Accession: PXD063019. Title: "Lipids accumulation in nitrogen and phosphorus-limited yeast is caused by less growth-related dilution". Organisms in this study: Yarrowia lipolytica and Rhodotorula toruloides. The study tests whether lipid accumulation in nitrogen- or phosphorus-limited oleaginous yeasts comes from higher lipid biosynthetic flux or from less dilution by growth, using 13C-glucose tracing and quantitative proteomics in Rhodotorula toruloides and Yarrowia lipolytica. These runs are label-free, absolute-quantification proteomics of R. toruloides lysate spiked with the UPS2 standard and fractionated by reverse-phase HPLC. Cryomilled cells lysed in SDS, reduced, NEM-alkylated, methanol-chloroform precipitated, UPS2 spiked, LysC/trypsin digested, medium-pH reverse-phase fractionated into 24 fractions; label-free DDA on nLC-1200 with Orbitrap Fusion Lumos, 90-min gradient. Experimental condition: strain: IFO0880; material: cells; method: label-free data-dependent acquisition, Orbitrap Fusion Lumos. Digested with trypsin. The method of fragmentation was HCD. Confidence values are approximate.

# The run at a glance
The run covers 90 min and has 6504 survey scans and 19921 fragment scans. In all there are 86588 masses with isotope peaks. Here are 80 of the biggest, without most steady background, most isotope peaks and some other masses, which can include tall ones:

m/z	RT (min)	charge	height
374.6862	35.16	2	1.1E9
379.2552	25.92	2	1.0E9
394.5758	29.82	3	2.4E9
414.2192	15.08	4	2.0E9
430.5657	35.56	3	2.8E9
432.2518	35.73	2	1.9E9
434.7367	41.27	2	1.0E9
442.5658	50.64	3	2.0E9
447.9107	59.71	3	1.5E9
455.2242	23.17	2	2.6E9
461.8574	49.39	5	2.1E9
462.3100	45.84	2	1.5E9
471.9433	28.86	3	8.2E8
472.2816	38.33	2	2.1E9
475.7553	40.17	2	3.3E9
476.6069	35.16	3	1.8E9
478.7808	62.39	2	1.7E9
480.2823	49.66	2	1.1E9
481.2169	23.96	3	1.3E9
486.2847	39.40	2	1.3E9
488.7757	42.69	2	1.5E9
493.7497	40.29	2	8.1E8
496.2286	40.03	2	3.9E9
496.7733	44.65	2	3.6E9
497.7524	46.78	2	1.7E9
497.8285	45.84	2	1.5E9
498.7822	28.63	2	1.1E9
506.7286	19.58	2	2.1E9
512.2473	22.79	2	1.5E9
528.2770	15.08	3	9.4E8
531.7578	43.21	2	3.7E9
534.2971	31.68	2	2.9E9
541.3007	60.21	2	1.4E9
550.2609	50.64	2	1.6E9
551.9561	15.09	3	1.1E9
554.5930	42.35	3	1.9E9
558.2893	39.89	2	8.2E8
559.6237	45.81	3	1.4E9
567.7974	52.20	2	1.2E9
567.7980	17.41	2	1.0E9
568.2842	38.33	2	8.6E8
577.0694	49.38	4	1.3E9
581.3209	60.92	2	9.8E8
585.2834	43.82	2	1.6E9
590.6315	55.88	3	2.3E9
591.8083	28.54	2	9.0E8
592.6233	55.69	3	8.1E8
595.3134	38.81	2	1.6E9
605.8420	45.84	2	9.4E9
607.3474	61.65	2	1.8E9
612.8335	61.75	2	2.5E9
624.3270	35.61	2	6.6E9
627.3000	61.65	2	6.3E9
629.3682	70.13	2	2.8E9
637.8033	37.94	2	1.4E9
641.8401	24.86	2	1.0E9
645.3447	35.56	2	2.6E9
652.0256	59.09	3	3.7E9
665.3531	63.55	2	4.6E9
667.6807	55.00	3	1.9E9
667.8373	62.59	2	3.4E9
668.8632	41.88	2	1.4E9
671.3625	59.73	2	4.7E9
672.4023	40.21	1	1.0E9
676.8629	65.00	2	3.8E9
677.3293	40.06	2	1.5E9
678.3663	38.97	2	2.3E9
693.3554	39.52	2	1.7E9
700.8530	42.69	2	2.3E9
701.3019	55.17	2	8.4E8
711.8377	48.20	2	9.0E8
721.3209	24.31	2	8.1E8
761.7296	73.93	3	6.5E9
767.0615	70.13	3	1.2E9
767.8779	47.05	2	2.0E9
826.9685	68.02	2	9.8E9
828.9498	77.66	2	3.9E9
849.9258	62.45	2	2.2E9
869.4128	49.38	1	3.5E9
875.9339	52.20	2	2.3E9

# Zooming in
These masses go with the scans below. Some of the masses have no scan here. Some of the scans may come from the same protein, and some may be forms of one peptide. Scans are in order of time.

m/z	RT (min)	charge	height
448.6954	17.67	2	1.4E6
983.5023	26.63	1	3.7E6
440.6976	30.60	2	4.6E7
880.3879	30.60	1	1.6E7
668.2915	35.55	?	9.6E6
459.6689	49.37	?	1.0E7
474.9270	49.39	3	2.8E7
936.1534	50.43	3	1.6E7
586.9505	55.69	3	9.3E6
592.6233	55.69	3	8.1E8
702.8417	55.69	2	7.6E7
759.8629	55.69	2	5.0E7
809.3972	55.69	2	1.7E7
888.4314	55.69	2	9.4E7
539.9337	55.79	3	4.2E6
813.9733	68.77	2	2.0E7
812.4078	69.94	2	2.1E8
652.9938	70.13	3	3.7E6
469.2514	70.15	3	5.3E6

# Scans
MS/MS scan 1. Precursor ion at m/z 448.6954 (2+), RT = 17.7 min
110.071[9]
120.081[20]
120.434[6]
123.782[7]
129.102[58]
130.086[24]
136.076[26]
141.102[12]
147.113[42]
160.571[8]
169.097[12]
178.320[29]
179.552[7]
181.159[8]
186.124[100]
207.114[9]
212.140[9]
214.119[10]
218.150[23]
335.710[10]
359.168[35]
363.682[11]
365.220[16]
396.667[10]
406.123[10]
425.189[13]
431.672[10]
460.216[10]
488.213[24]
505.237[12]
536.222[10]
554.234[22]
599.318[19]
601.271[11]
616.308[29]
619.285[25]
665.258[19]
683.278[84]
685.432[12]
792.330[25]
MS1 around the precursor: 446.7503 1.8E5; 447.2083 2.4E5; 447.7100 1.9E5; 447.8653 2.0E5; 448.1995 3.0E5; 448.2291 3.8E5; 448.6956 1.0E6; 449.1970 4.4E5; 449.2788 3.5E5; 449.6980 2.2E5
Best match: NVEEMM(ox)K
Probability correct: 0.60
Other possibilities: NVEEM(ox)MK 0.35
Same sequence; the site is what is uncertain.
Assignments for the leading candidate: 129.10 (y1-H2O) | 130.09 (y1-NH3) | 147.11 (y1) | 186.12 (a2) | 214.12 (b2) | 425.19 (y3) | 536.22 (y4-H2O) | 554.23 (y4) | 665.26 (y5-H2O) | 683.28 (y5)

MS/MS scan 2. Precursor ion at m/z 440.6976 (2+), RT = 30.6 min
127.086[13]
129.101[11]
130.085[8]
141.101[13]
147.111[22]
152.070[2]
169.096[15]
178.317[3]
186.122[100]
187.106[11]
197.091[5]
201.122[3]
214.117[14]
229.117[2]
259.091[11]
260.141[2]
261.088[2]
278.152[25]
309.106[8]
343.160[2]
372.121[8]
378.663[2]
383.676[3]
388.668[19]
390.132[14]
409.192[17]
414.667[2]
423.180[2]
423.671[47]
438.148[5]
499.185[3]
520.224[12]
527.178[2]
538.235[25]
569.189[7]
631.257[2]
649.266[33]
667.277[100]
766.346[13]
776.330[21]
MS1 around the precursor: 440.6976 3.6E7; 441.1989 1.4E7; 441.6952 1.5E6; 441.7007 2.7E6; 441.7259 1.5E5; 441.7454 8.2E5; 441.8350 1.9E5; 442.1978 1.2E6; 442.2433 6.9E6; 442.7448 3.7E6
Best match: NVEEMMK
Probability correct: 0.99
Other possibilities: n/a
Assignments: 129.10 (y1-H2O) | 130.09 (y1-NH3) | 147.11 (y1) | 186.12 (a2) | 197.09 (b2-NH3) | 201.12 (int(VE-CO)) | 214.12 (b2) | 229.12 (int(VE)) | 259.09 (int(EE)) | 260.14 (y2-H2O) | 261.09 (int(EM)) | 278.15 (y2) | 343.16 (b3) | 372.12 (int(EEM-H2O)) | 383.68 (y6++) | 390.13 (int(EEM)) | 409.19 (y3) | 520.22 (y4-H2O) | 538.24 (y4) | 649.27 (y5-H2O) | 667.28 (y5) | 766.35 (y6)

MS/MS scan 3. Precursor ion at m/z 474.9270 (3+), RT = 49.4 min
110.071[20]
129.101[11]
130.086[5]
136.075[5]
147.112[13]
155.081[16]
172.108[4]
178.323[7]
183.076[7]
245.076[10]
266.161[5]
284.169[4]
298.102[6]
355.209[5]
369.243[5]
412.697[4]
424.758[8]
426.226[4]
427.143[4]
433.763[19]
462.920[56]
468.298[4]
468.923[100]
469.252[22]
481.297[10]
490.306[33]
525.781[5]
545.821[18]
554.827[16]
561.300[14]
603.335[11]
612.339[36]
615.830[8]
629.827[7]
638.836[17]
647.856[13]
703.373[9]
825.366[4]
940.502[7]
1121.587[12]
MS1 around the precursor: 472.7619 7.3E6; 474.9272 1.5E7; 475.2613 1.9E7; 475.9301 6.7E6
Best match: QADEIERILAHK
Probability correct: 0.99
Other possibilities: n/a
Assignments: 110.07 (H immonium) | 129.10 (y1-H2O) | 130.09 (y1-NH3) | 147.11 (y1) | 172.11 (a2) | 183.08 (b2-NH3) | 245.08 (int(DE)) | 266.16 (y2-H2O) | 284.17 (y2) | 298.10 (b3-NH3) | 355.21 (y3) | 369.24 (y6++) | 412.70 (b7-H2O++) | 424.76 (y7-H2O++) | 427.14 (b4-NH3) | 433.76 (y7++) | 468.30 (y4) | 468.92 (parent-H2O+++) | 469.25 (parent-NH3+++) | 481.30 (y8-H2O++) | 490.31 (y8++) | 525.78 (b9-H2O++) | 545.82 (y9-H2O++) | 554.83 (y9++) | 561.30 (b10-H2O++) | 603.34 (y10-H2O++) | 612.34 (y10++) | 629.83 (b11-H2O++) | 638.84 (b11++) | 647.86 (y11++) | 825.37 (b7-NH3) | 1121.59 (b10-H2O)

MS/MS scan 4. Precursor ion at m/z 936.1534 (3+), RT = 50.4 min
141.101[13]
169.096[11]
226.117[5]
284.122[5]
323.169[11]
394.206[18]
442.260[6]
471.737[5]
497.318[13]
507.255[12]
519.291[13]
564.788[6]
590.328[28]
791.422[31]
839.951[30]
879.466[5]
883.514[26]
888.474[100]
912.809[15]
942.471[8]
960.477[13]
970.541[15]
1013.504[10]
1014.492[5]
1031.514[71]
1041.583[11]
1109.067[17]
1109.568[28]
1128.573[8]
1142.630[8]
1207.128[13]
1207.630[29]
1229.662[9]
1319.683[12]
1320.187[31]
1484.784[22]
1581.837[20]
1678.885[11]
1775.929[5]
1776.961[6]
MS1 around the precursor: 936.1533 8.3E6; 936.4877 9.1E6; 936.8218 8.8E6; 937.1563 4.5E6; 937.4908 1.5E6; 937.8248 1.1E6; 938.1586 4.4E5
Best match: APPQPVPADSAPPPPSASTASPAFAPPRK
Probability correct: 0.95
Other possibilities: n/a
Assignments: 141.10 (a2) | 169.10 (b2) | 226.12 (int(PQ)) | 284.12 (int(PAD)) | 323.17 (int(PPQ)) | 394.21 (b4) | 442.26 (y8++) | 497.32 (y4) | 519.29 (int(PPQPV)) | 590.33 (b6) | 791.42 (y16++) | 839.95 (y17++) | 879.47 (y18-H2O++) | 883.51 (y8) | 888.47 (y18++) | 942.47 (b10-H2O) | 960.48 (b10) | 970.54 (y9) | 1013.50 (b11-H2O) | 1014.49 (b11-NH3) | 1031.51 (b11) | 1041.58 (y10) | 1109.07 (y23++) | 1109.57 (y23++ isotope) | 1128.57 (b12) | 1142.63 (y11) | 1207.13 (y25++) | 1207.63 (y25++ isotope) | 1229.66 (y12) | 1319.68 (y27++) | 1320.19 (y27++ isotope) | 1484.78 (y15) | 1581.84 (y16) | 1678.89 (y17) | 1775.93 (y18)

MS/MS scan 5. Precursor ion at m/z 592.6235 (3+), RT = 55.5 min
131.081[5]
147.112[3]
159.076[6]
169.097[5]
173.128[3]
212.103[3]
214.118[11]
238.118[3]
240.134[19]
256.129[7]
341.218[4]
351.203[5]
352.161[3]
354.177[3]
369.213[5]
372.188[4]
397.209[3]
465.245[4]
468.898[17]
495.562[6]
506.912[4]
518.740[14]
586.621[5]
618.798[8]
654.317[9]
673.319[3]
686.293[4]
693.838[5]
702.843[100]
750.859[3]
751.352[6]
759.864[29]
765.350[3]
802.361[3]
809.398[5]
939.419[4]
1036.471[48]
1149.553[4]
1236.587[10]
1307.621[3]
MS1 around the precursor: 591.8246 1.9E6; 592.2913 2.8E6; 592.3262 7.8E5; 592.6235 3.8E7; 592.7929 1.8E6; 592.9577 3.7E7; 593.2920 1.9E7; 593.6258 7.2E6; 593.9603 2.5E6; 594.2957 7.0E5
Best match: GTVNPASLPHEFESYK
Probability correct: 0.99
Other possibilities: n/a
Assignments: 131.08 (a2) | 147.11 (y1) | 159.08 (b2) | 169.10 (int(PA)) | 212.10 (int(NP)) | 214.12 (int(VN)) | 238.12 (int(PAS-H2O)) | 240.13 (b3-H2O) | 256.13 (int(PAS)) | 354.18 (b4-H2O) | 369.21 (int(PASL)) | 372.19 (b4) | 397.21 (y3) | 506.91 (y13+++) | 518.74 (y8++) | 586.62 (parent-H2O+++) | 618.80 (y10++) | 654.32 (y11++) | 673.32 (y5) | 693.84 (y12-H2O++) | 702.84 (y12++) | 750.86 (y13-H2O++) | 751.35 (y13-NH3++) | 759.86 (y13++) | 802.36 (y6) | 809.40 (y14++) | 939.42 (y7) | 1036.47 (y8) | 1149.55 (y9) | 1236.59 (y10) | 1307.62 (y11)

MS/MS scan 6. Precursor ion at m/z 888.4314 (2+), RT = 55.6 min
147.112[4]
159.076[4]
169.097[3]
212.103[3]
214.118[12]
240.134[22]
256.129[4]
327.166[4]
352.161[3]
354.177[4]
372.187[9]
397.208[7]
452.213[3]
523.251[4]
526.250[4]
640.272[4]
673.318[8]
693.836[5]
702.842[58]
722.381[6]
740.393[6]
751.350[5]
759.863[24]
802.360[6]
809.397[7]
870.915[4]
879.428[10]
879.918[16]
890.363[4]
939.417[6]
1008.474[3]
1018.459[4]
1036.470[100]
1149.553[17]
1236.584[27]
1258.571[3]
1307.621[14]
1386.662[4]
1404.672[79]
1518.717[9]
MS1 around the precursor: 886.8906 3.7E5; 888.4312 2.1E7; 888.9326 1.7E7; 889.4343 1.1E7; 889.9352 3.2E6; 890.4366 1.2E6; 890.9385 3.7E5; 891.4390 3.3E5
Same neutral mass as scan 5, in a different charge state and at about the same time. Shared peaks include that scan's y7, y8, y9, y10, y11, y12++, y13++ and y14++.
Best match: GTVNPASLPHEFESYK
Probability correct: 0.99
Other possibilities: n/a
Assignments: 147.11 (y1) | 159.08 (b2) | 169.10 (int(PA)) | 212.10 (int(NP)) | 214.12 (int(VN)) | 240.13 (b3-H2O) | 256.13 (int(PAS)) | 354.18 (b4-H2O) | 372.19 (b4) | 397.21 (y3) | 452.21 (b5-NH3) | 523.25 (b6-NH3) | 526.25 (y4) | 640.27 (int(PHEFE)) | 673.32 (y5) | 693.84 (y12-H2O++) | 702.84 (y12++) | 722.38 (b8-H2O) | 740.39 (b8) | 751.35 (y13-NH3++) | 759.86 (y13++) | 802.36 (y6) | 809.40 (y14++) | 879.43 (parent-H2O++) | 879.92 (parent-NH3++) | 939.42 (y7) | 1018.46 (y8-H2O) | 1036.47 (y8) | 1149.55 (y9) | 1236.58 (y10) | 1307.62 (y11) | 1386.66 (y12-H2O) | 1404.67 (y12) | 1518.72 (y13)

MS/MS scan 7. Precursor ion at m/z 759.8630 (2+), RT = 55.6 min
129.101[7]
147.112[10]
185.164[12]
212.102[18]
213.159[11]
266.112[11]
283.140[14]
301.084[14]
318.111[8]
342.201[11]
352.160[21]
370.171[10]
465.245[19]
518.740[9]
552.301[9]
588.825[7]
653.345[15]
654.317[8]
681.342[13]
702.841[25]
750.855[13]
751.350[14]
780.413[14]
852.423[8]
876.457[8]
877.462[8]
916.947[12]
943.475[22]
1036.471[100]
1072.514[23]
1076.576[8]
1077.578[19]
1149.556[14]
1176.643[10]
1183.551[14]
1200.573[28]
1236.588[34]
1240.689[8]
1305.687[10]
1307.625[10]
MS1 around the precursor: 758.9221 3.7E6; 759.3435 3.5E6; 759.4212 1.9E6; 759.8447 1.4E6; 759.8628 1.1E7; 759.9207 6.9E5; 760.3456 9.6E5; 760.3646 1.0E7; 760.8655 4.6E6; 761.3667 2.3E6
Against scan 6, this peptide measures about 257.14 Da lighter. The two peak together, so the shorter may have broken off the longer in the ion source. Recurring here: that scan's y1, y8, y9, y10, y11 and y12++.
Best match: NPASLPHEFESYK
Probability correct: 0.99
Other possibilities: n/a
Assignments: 129.10 (y1-H2O) | 147.11 (y1) | 212.10 (b2) | 266.11 (b3-NH3) | 283.14 (b3) | 352.16 (b4-H2O) | 370.17 (b4) | 465.25 (b5-H2O) | 518.74 (y8++) | 654.32 (y11++) | 702.84 (y12++) | 750.86 (parent-H2O++) | 751.35 (parent-NH3++) | 1036.47 (y8) | 1149.56 (y9) | 1236.59 (y10) | 1307.63 (y11)

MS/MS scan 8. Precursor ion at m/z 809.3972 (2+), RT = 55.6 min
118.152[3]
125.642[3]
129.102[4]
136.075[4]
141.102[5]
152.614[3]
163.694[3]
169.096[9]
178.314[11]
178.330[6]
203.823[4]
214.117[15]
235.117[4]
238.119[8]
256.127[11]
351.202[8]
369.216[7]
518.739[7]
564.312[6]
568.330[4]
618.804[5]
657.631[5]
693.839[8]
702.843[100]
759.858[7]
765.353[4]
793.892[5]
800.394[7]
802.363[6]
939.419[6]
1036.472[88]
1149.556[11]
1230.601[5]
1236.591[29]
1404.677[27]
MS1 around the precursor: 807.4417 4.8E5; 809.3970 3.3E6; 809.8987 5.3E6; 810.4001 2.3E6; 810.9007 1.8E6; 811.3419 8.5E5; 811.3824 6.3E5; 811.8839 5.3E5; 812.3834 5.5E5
Compared with scan 7, the neutral mass is about 99.07 Da heavier. The two peak together, so the shorter may have broken off the longer in the ion source. Recurring here: that scan's y8, y8++, y9, y10 and y12++.
Best match: VNPASLPHEFESYK
Probability correct: 0.99
Other possibilities: n/a
Assignments: 129.10 (y1-H2O) | 136.08 (Y immonium) | 141.10 (int(PA-CO)) | 169.10 (int(PA)) | 214.12 (b2) | 235.12 (int(PH)) | 238.12 (int(PAS-H2O)) | 256.13 (int(PAS)) | 369.22 (int(PASL)) | 518.74 (y8++) | 564.31 (b6-H2O) | 618.80 (y10++) | 693.84 (y12-H2O++) | 702.84 (y12++) | 759.86 (y13++) | 800.39 (parent-H2O++) | 802.36 (y6) | 939.42 (y7) | 1036.47 (y8) | 1149.56 (y9) | 1236.59 (y10) | 1404.68 (y12)

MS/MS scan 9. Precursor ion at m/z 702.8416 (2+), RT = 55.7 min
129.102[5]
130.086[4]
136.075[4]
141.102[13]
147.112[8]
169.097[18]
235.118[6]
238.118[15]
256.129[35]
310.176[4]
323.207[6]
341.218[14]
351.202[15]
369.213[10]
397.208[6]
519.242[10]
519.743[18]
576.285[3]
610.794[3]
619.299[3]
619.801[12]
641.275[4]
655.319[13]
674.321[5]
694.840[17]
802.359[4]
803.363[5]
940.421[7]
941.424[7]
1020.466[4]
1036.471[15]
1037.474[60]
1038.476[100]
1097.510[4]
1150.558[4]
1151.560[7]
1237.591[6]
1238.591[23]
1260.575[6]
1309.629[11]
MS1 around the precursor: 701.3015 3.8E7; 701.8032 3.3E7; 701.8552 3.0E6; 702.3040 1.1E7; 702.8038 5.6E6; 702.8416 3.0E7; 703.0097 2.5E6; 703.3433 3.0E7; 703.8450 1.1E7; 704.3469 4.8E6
Against scan 7, this peptide measures about 114.04 Da lighter. The two peak together, so the shorter may have broken off the longer in the ion source. Shared peaks include scan 7's y1 and y8. Moved by the same mass: that scan's b3 to 169.10 (b2 here), b4 to 256.13 (b3 here).
Best match: PASLPHEFESYK
Probability correct: 0.99
Other possibilities: n/a
Assignments: 129.10 (y1-H2O) | 130.09 (y1-NH3) | 136.08 (Y immonium) | 141.10 (a2) | 147.11 (y1) | 169.10 (b2) | 238.12 (b3-H2O) | 256.13 (b3) | 310.18 (y2) | 341.22 (a4) | 351.20 (b4-H2O) | 369.21 (b4) | 397.21 (y3) | 802.36 (y6) | 1036.47 (y8)

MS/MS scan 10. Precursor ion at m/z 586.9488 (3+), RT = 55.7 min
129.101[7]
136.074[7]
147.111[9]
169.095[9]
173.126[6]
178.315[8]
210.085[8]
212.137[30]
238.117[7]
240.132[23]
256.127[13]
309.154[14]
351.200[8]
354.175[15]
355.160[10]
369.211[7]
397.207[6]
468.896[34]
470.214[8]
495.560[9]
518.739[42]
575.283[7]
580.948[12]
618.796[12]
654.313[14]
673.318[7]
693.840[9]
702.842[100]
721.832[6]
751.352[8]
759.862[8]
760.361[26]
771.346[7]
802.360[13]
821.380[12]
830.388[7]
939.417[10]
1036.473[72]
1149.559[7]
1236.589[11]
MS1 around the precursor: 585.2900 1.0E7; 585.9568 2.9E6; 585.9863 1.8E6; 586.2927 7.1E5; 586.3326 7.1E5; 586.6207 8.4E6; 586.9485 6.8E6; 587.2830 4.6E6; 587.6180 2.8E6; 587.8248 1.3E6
Compared with scan 6, this peptide measures about 17.02 Da lighter. Recurring here: that scan's y3, y5, y6, y7, y8, y9, y10 and y12++. Moved by the same mass, divided by the ion's charge: that scan's b4 to 355.16, y13++ to 751.35.
Best match: GTVN(-nh3)PASLPHEFESYK
Probability correct: 0.75
Other possibilities: something else 0.25
Assignments: 129.10 (y1-H2O) | 136.07 (Y immonium) | 147.11 (y1) | 169.10 (int(PA)) | 238.12 (int(PAS-H2O)) | 240.13 (b3-H2O) | 256.13 (int(PAS)) | 355.16 (b4) | 369.21 (int(PASL)) | 397.21 (y3) | 470.21 (y7++) | 518.74 (y8++) | 575.28 (y9++) | 580.95 (parent-H2O+++) | 618.80 (y10++) | 654.31 (y11++) | 673.32 (y5) | 693.84 (y12-H2O++) | 702.84 (y12++) | 751.35 (y13++) | 802.36 (y6) | 939.42 (y7) | 1036.47 (y8) | 1149.56 (y9) | 1236.59 (y10)

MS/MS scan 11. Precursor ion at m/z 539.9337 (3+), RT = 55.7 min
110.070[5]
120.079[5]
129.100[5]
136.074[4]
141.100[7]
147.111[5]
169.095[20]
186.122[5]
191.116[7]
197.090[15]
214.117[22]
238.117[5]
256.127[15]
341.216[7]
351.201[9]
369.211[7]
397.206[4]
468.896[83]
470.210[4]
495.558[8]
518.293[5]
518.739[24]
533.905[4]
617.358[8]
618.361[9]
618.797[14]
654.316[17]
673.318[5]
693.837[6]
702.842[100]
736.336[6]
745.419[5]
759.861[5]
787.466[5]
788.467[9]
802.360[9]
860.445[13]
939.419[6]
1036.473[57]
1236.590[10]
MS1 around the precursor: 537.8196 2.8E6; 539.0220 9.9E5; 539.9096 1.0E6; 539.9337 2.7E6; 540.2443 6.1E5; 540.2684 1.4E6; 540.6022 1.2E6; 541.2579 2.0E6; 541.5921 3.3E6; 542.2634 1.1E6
The same neutral mass as scan 8, in a different charge state and at about the same time. The peaks in common include that scan's y6, y7, y8, y8++, y10, y10++, y12++ and y13++.
Best match: VNPASLPHEFESYK
Probability correct: 0.99
Other possibilities: n/a
Assignments: 110.07 (H immonium) | 120.08 (F immonium) | 129.10 (y1-H2O) | 136.07 (Y immonium) | 141.10 (int(PA-CO)) | 147.11 (y1) | 169.10 (int(PA)) | 186.12 (a2) | 197.09 (b2-NH3) | 214.12 (b2) | 238.12 (int(PAS-H2O)) | 256.13 (int(PAS)) | 369.21 (int(PASL)) | 397.21 (y3) | 468.90 (y12+++) | 470.21 (y7++) | 518.74 (y8++) | 618.80 (y10++) | 654.32 (y11++) | 673.32 (y5) | 693.84 (y12-H2O++) | 702.84 (y12++) | 736.34 (b13++) | 759.86 (y13++) | 802.36 (y6) | 939.42 (y7) | 1036.47 (y8) | 1236.59 (y10)

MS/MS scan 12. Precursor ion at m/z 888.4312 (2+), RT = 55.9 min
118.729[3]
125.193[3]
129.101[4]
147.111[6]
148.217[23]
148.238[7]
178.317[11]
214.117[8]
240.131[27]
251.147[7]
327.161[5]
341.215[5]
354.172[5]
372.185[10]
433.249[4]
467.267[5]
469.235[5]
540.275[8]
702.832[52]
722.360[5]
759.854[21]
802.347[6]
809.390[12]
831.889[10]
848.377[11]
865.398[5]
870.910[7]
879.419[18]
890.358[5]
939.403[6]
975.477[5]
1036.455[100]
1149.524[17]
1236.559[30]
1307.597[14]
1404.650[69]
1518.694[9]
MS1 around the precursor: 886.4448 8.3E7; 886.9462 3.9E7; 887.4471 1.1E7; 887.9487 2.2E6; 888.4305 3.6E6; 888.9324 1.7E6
Same precursor as scan 6 and at about the same time. Shared peaks include scan 6's y8, y10, y11, y12, y12++, y13, y13++ and y14++.
Best match: GTVNPASLPHEFESYK
Probability correct: 0.99
Other possibilities: n/a
Assignments: 129.10 (y1-H2O) | 147.11 (y1) | 214.12 (int(VN)) | 240.13 (b3-H2O) | 354.17 (b4-H2O) | 372.19 (b4) | 469.24 (b5) | 540.28 (b6) | 702.83 (y12++) | 722.36 (b8-H2O) | 759.85 (y13++) | 802.35 (y6) | 809.39 (y14++) | 879.42 (parent-H2O++) | 939.40 (y7) | 1036.46 (y8) | 1149.52 (y9) | 1236.56 (y10) | 1307.60 (y11) | 1404.65 (y12) | 1518.69 (y13)

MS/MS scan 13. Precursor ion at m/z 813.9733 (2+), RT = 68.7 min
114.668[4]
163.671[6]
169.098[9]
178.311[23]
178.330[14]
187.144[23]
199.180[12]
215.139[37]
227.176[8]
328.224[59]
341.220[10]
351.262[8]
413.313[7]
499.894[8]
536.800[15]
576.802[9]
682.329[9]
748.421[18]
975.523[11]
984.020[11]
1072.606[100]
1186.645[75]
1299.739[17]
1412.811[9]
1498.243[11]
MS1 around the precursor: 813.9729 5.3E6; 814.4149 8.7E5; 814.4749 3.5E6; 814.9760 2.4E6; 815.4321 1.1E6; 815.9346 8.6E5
Best match: TILINPNIATIQTSK
Probability correct: 0.90
Other possibilities: n/a
Assignments: 187.14 (a2) | 199.18 (int(IL-CO)) | 215.14 (b2) | 227.18 (int(IL)) | 328.22 (b3) | 341.22 (int(LIN)) | 536.80 (y10++) | 748.42 (y7) | 1072.61 (y10) | 1186.65 (y11) | 1299.74 (y12) | 1412.81 (y13)

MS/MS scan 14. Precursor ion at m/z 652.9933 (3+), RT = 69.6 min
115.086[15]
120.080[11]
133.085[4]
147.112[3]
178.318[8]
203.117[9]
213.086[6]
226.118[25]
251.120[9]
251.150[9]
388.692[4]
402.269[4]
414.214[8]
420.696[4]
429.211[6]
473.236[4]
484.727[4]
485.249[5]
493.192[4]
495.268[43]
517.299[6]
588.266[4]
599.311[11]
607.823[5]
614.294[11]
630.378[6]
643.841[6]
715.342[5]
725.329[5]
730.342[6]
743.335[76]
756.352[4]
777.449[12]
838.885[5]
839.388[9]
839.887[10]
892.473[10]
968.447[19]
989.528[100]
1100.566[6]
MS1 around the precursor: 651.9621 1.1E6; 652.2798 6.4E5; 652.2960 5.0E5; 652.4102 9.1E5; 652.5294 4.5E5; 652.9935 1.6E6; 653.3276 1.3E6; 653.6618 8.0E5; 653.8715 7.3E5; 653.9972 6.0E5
Best match: IHYAEEPQPDFLDAALK
Probability correct: 0.99
Other possibilities: n/a
Assignments: 120.08 (F immonium) | 147.11 (y1) | 213.09 (int(PD)) | 226.12 (int(PQ)) | 251.15 (b2) | 402.27 (y4) | 414.21 (b3) | 420.70 (b7++) | 473.24 (int(PDFL)) | 484.73 (b8++) | 485.25 (b4) | 493.19 (int(YAEE)) | 495.27 (y9++) | 517.30 (y5) | 588.27 (int(PDFLD)) | 599.31 (y11-NH3++) | 607.82 (y11++) | 614.29 (b5) | 630.38 (y6) | 715.34 (a6) | 725.33 (b6-H2O) | 743.34 (b6) | 777.45 (y7) | 892.47 (y8) | 968.45 (b8) | 989.53 (y9) | 1100.57 (y10-NH3)

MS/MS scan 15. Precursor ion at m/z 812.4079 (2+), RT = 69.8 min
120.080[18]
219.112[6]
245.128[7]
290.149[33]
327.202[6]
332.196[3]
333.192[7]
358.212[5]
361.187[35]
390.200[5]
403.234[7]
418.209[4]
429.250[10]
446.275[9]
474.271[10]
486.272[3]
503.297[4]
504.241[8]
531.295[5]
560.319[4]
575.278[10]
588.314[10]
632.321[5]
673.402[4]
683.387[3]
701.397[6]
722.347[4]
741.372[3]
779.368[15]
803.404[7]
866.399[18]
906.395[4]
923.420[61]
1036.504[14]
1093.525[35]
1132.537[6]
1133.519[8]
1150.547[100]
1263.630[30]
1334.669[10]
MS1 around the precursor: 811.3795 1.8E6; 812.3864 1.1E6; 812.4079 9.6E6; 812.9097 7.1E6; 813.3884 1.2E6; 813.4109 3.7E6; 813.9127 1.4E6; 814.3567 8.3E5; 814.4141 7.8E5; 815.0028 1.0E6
Best match: AAFALGGLGSGFANNEK
Probability correct: 0.99
Other possibilities: n/a
Assignments: 120.08 (F immonium) | 219.11 (int(AF)) | 290.15 (b3) | 332.20 (int(FAL)) | 333.19 (a4) | 361.19 (b4) | 390.20 (y3) | 403.23 (int(AFAL)) | 446.28 (a5) | 474.27 (b5) | 503.30 (a6) | 504.24 (y4) | 531.30 (b6) | 560.32 (a7) | 575.28 (y5) | 588.31 (b7) | 632.32 (y13++) | 673.40 (a8) | 683.39 (b8-H2O) | 701.40 (b8) | 722.35 (y6) | 741.37 (y15++) | 779.37 (y7) | 803.40 (parent-H2O++) | 866.40 (y8) | 906.40 (y9-NH3) | 923.42 (y9) | 1036.50 (y10) | 1093.53 (y11) | 1132.54 (y12-H2O) | 1133.52 (y12-NH3) | 1150.55 (y12) | 1263.63 (y13) | 1334.67 (y14)

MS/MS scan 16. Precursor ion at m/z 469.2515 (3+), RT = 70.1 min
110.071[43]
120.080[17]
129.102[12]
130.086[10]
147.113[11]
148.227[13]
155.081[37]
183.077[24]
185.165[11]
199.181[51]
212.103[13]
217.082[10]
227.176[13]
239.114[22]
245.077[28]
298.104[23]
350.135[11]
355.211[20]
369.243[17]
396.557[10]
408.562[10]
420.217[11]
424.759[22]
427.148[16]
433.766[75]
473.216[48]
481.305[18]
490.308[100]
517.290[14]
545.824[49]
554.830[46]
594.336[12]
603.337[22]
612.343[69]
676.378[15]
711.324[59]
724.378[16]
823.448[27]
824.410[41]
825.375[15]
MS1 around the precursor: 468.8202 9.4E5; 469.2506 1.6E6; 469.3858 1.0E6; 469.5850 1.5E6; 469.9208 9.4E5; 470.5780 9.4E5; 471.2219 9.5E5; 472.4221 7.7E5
Compared with scan 3, this peptide measures about 17.03 Da lighter. The peaks in common include that scan's y1, y3, y6++, y7++, y8++, y9++ and y10++.
Best match: (pyro)-QADEIERILAHK
Probability correct: 0.99
Other possibilities: n/a
Assignments: 110.07 (H immonium) | 129.10 (y1-H2O) | 130.09 (y1-NH3) | 147.11 (y1) | 155.08 (a2) | 183.08 (b2) | 199.18 (int(IL-CO)) | 217.08 (int(DE-CO)) | 227.18 (int(IL)) | 245.08 (int(DE)) | 298.10 (b3) | 355.21 (y3) | 369.24 (y6++) | 408.56 (y10+++) | 424.76 (y7-H2O++) | 427.15 (b4) | 433.77 (y7++) | 481.31 (y8-H2O++) | 490.31 (y8++) | 545.82 (y9-H2O++) | 554.83 (y9++) | 603.34 (y10-H2O++) | 612.34 (y10++) | 825.38 (b7)

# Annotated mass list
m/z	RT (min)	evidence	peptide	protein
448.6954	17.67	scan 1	NVEEMM(ox)K (site uncertain)	Actin-related protein 2/3 complex subunit 4 (A0A0K3CB14)
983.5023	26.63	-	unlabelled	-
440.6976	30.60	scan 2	NVEEMMK	Actin-related protein 2/3 complex subunit 4 (A0A0K3CB14)
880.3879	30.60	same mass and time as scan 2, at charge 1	NVEEMMK	Actin-related protein 2/3 complex subunit 4 (A0A0K3CB14)
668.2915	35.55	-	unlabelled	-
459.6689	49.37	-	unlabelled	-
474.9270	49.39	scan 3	QADEIERILAHK	Actin-related protein 2/3 complex subunit 4 (A0A0K3CB14)
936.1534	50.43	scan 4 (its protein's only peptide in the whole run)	APPQPVPADSAPPPPSASTASPAFAPPRK	Uncharacterized protein (A0A0K3CPD6) (rests on one peptide)
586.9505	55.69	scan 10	GTVN(-nh3)PASLPHEFESYK (uncertain)	Ammonium-dependent carbamoyl phosphate synthetase (A0A2T0A411), if the peptide is right
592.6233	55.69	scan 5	GTVNPASLPHEFESYK	Ammonium-dependent carbamoyl phosphate synthetase (A0A2T0A411)
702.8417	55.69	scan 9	PASLPHEFESYK	Ammonium-dependent carbamoyl phosphate synthetase (A0A2T0A411)
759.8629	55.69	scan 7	NPASLPHEFESYK	Ammonium-dependent carbamoyl phosphate synthetase (A0A2T0A411)
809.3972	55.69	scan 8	VNPASLPHEFESYK	Ammonium-dependent carbamoyl phosphate synthetase (A0A2T0A411)
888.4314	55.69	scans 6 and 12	GTVNPASLPHEFESYK	Ammonium-dependent carbamoyl phosphate synthetase (A0A2T0A411)
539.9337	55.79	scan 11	VNPASLPHEFESYK	Ammonium-dependent carbamoyl phosphate synthetase (A0A2T0A411)
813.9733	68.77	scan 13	TILINPNIATIQTSK	a variant or close relative of Ammonium-dependent carbamoyl phosphate synthetase (A0A2T0A411)
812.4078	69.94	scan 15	AAFALGGLGSGFANNEK	Ammonium-dependent carbamoyl phosphate synthetase (A0A2T0A411)
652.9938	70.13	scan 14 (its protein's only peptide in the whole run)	IHYAEEPQPDFLDAALK	RNA helicase (A0A0K3CQ33) (rests on one peptide)
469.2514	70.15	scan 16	(pyro)-QADEIERILAHK	Actin-related protein 2/3 complex subunit 4 (A0A0K3CB14)

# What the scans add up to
- Scans 1, 2, 3 and 16: 2 peptides of Actin-related protein 2/3 complex subunit 4 (FGENESH: predicted gene_3.395, A0A0K3CB14). These scans cover residues 78-89 and 122-128 of its 174 residues.
- Scans 5, 6, 7, 8, 9, 11, 12, 13 and 15: 6 peptides of Ammonium-dependent carbamoyl phosphate synthetase (AAT19DRAFT_16681, A0A2T0A411) or of its close relatives. Scan 10 may belong here too.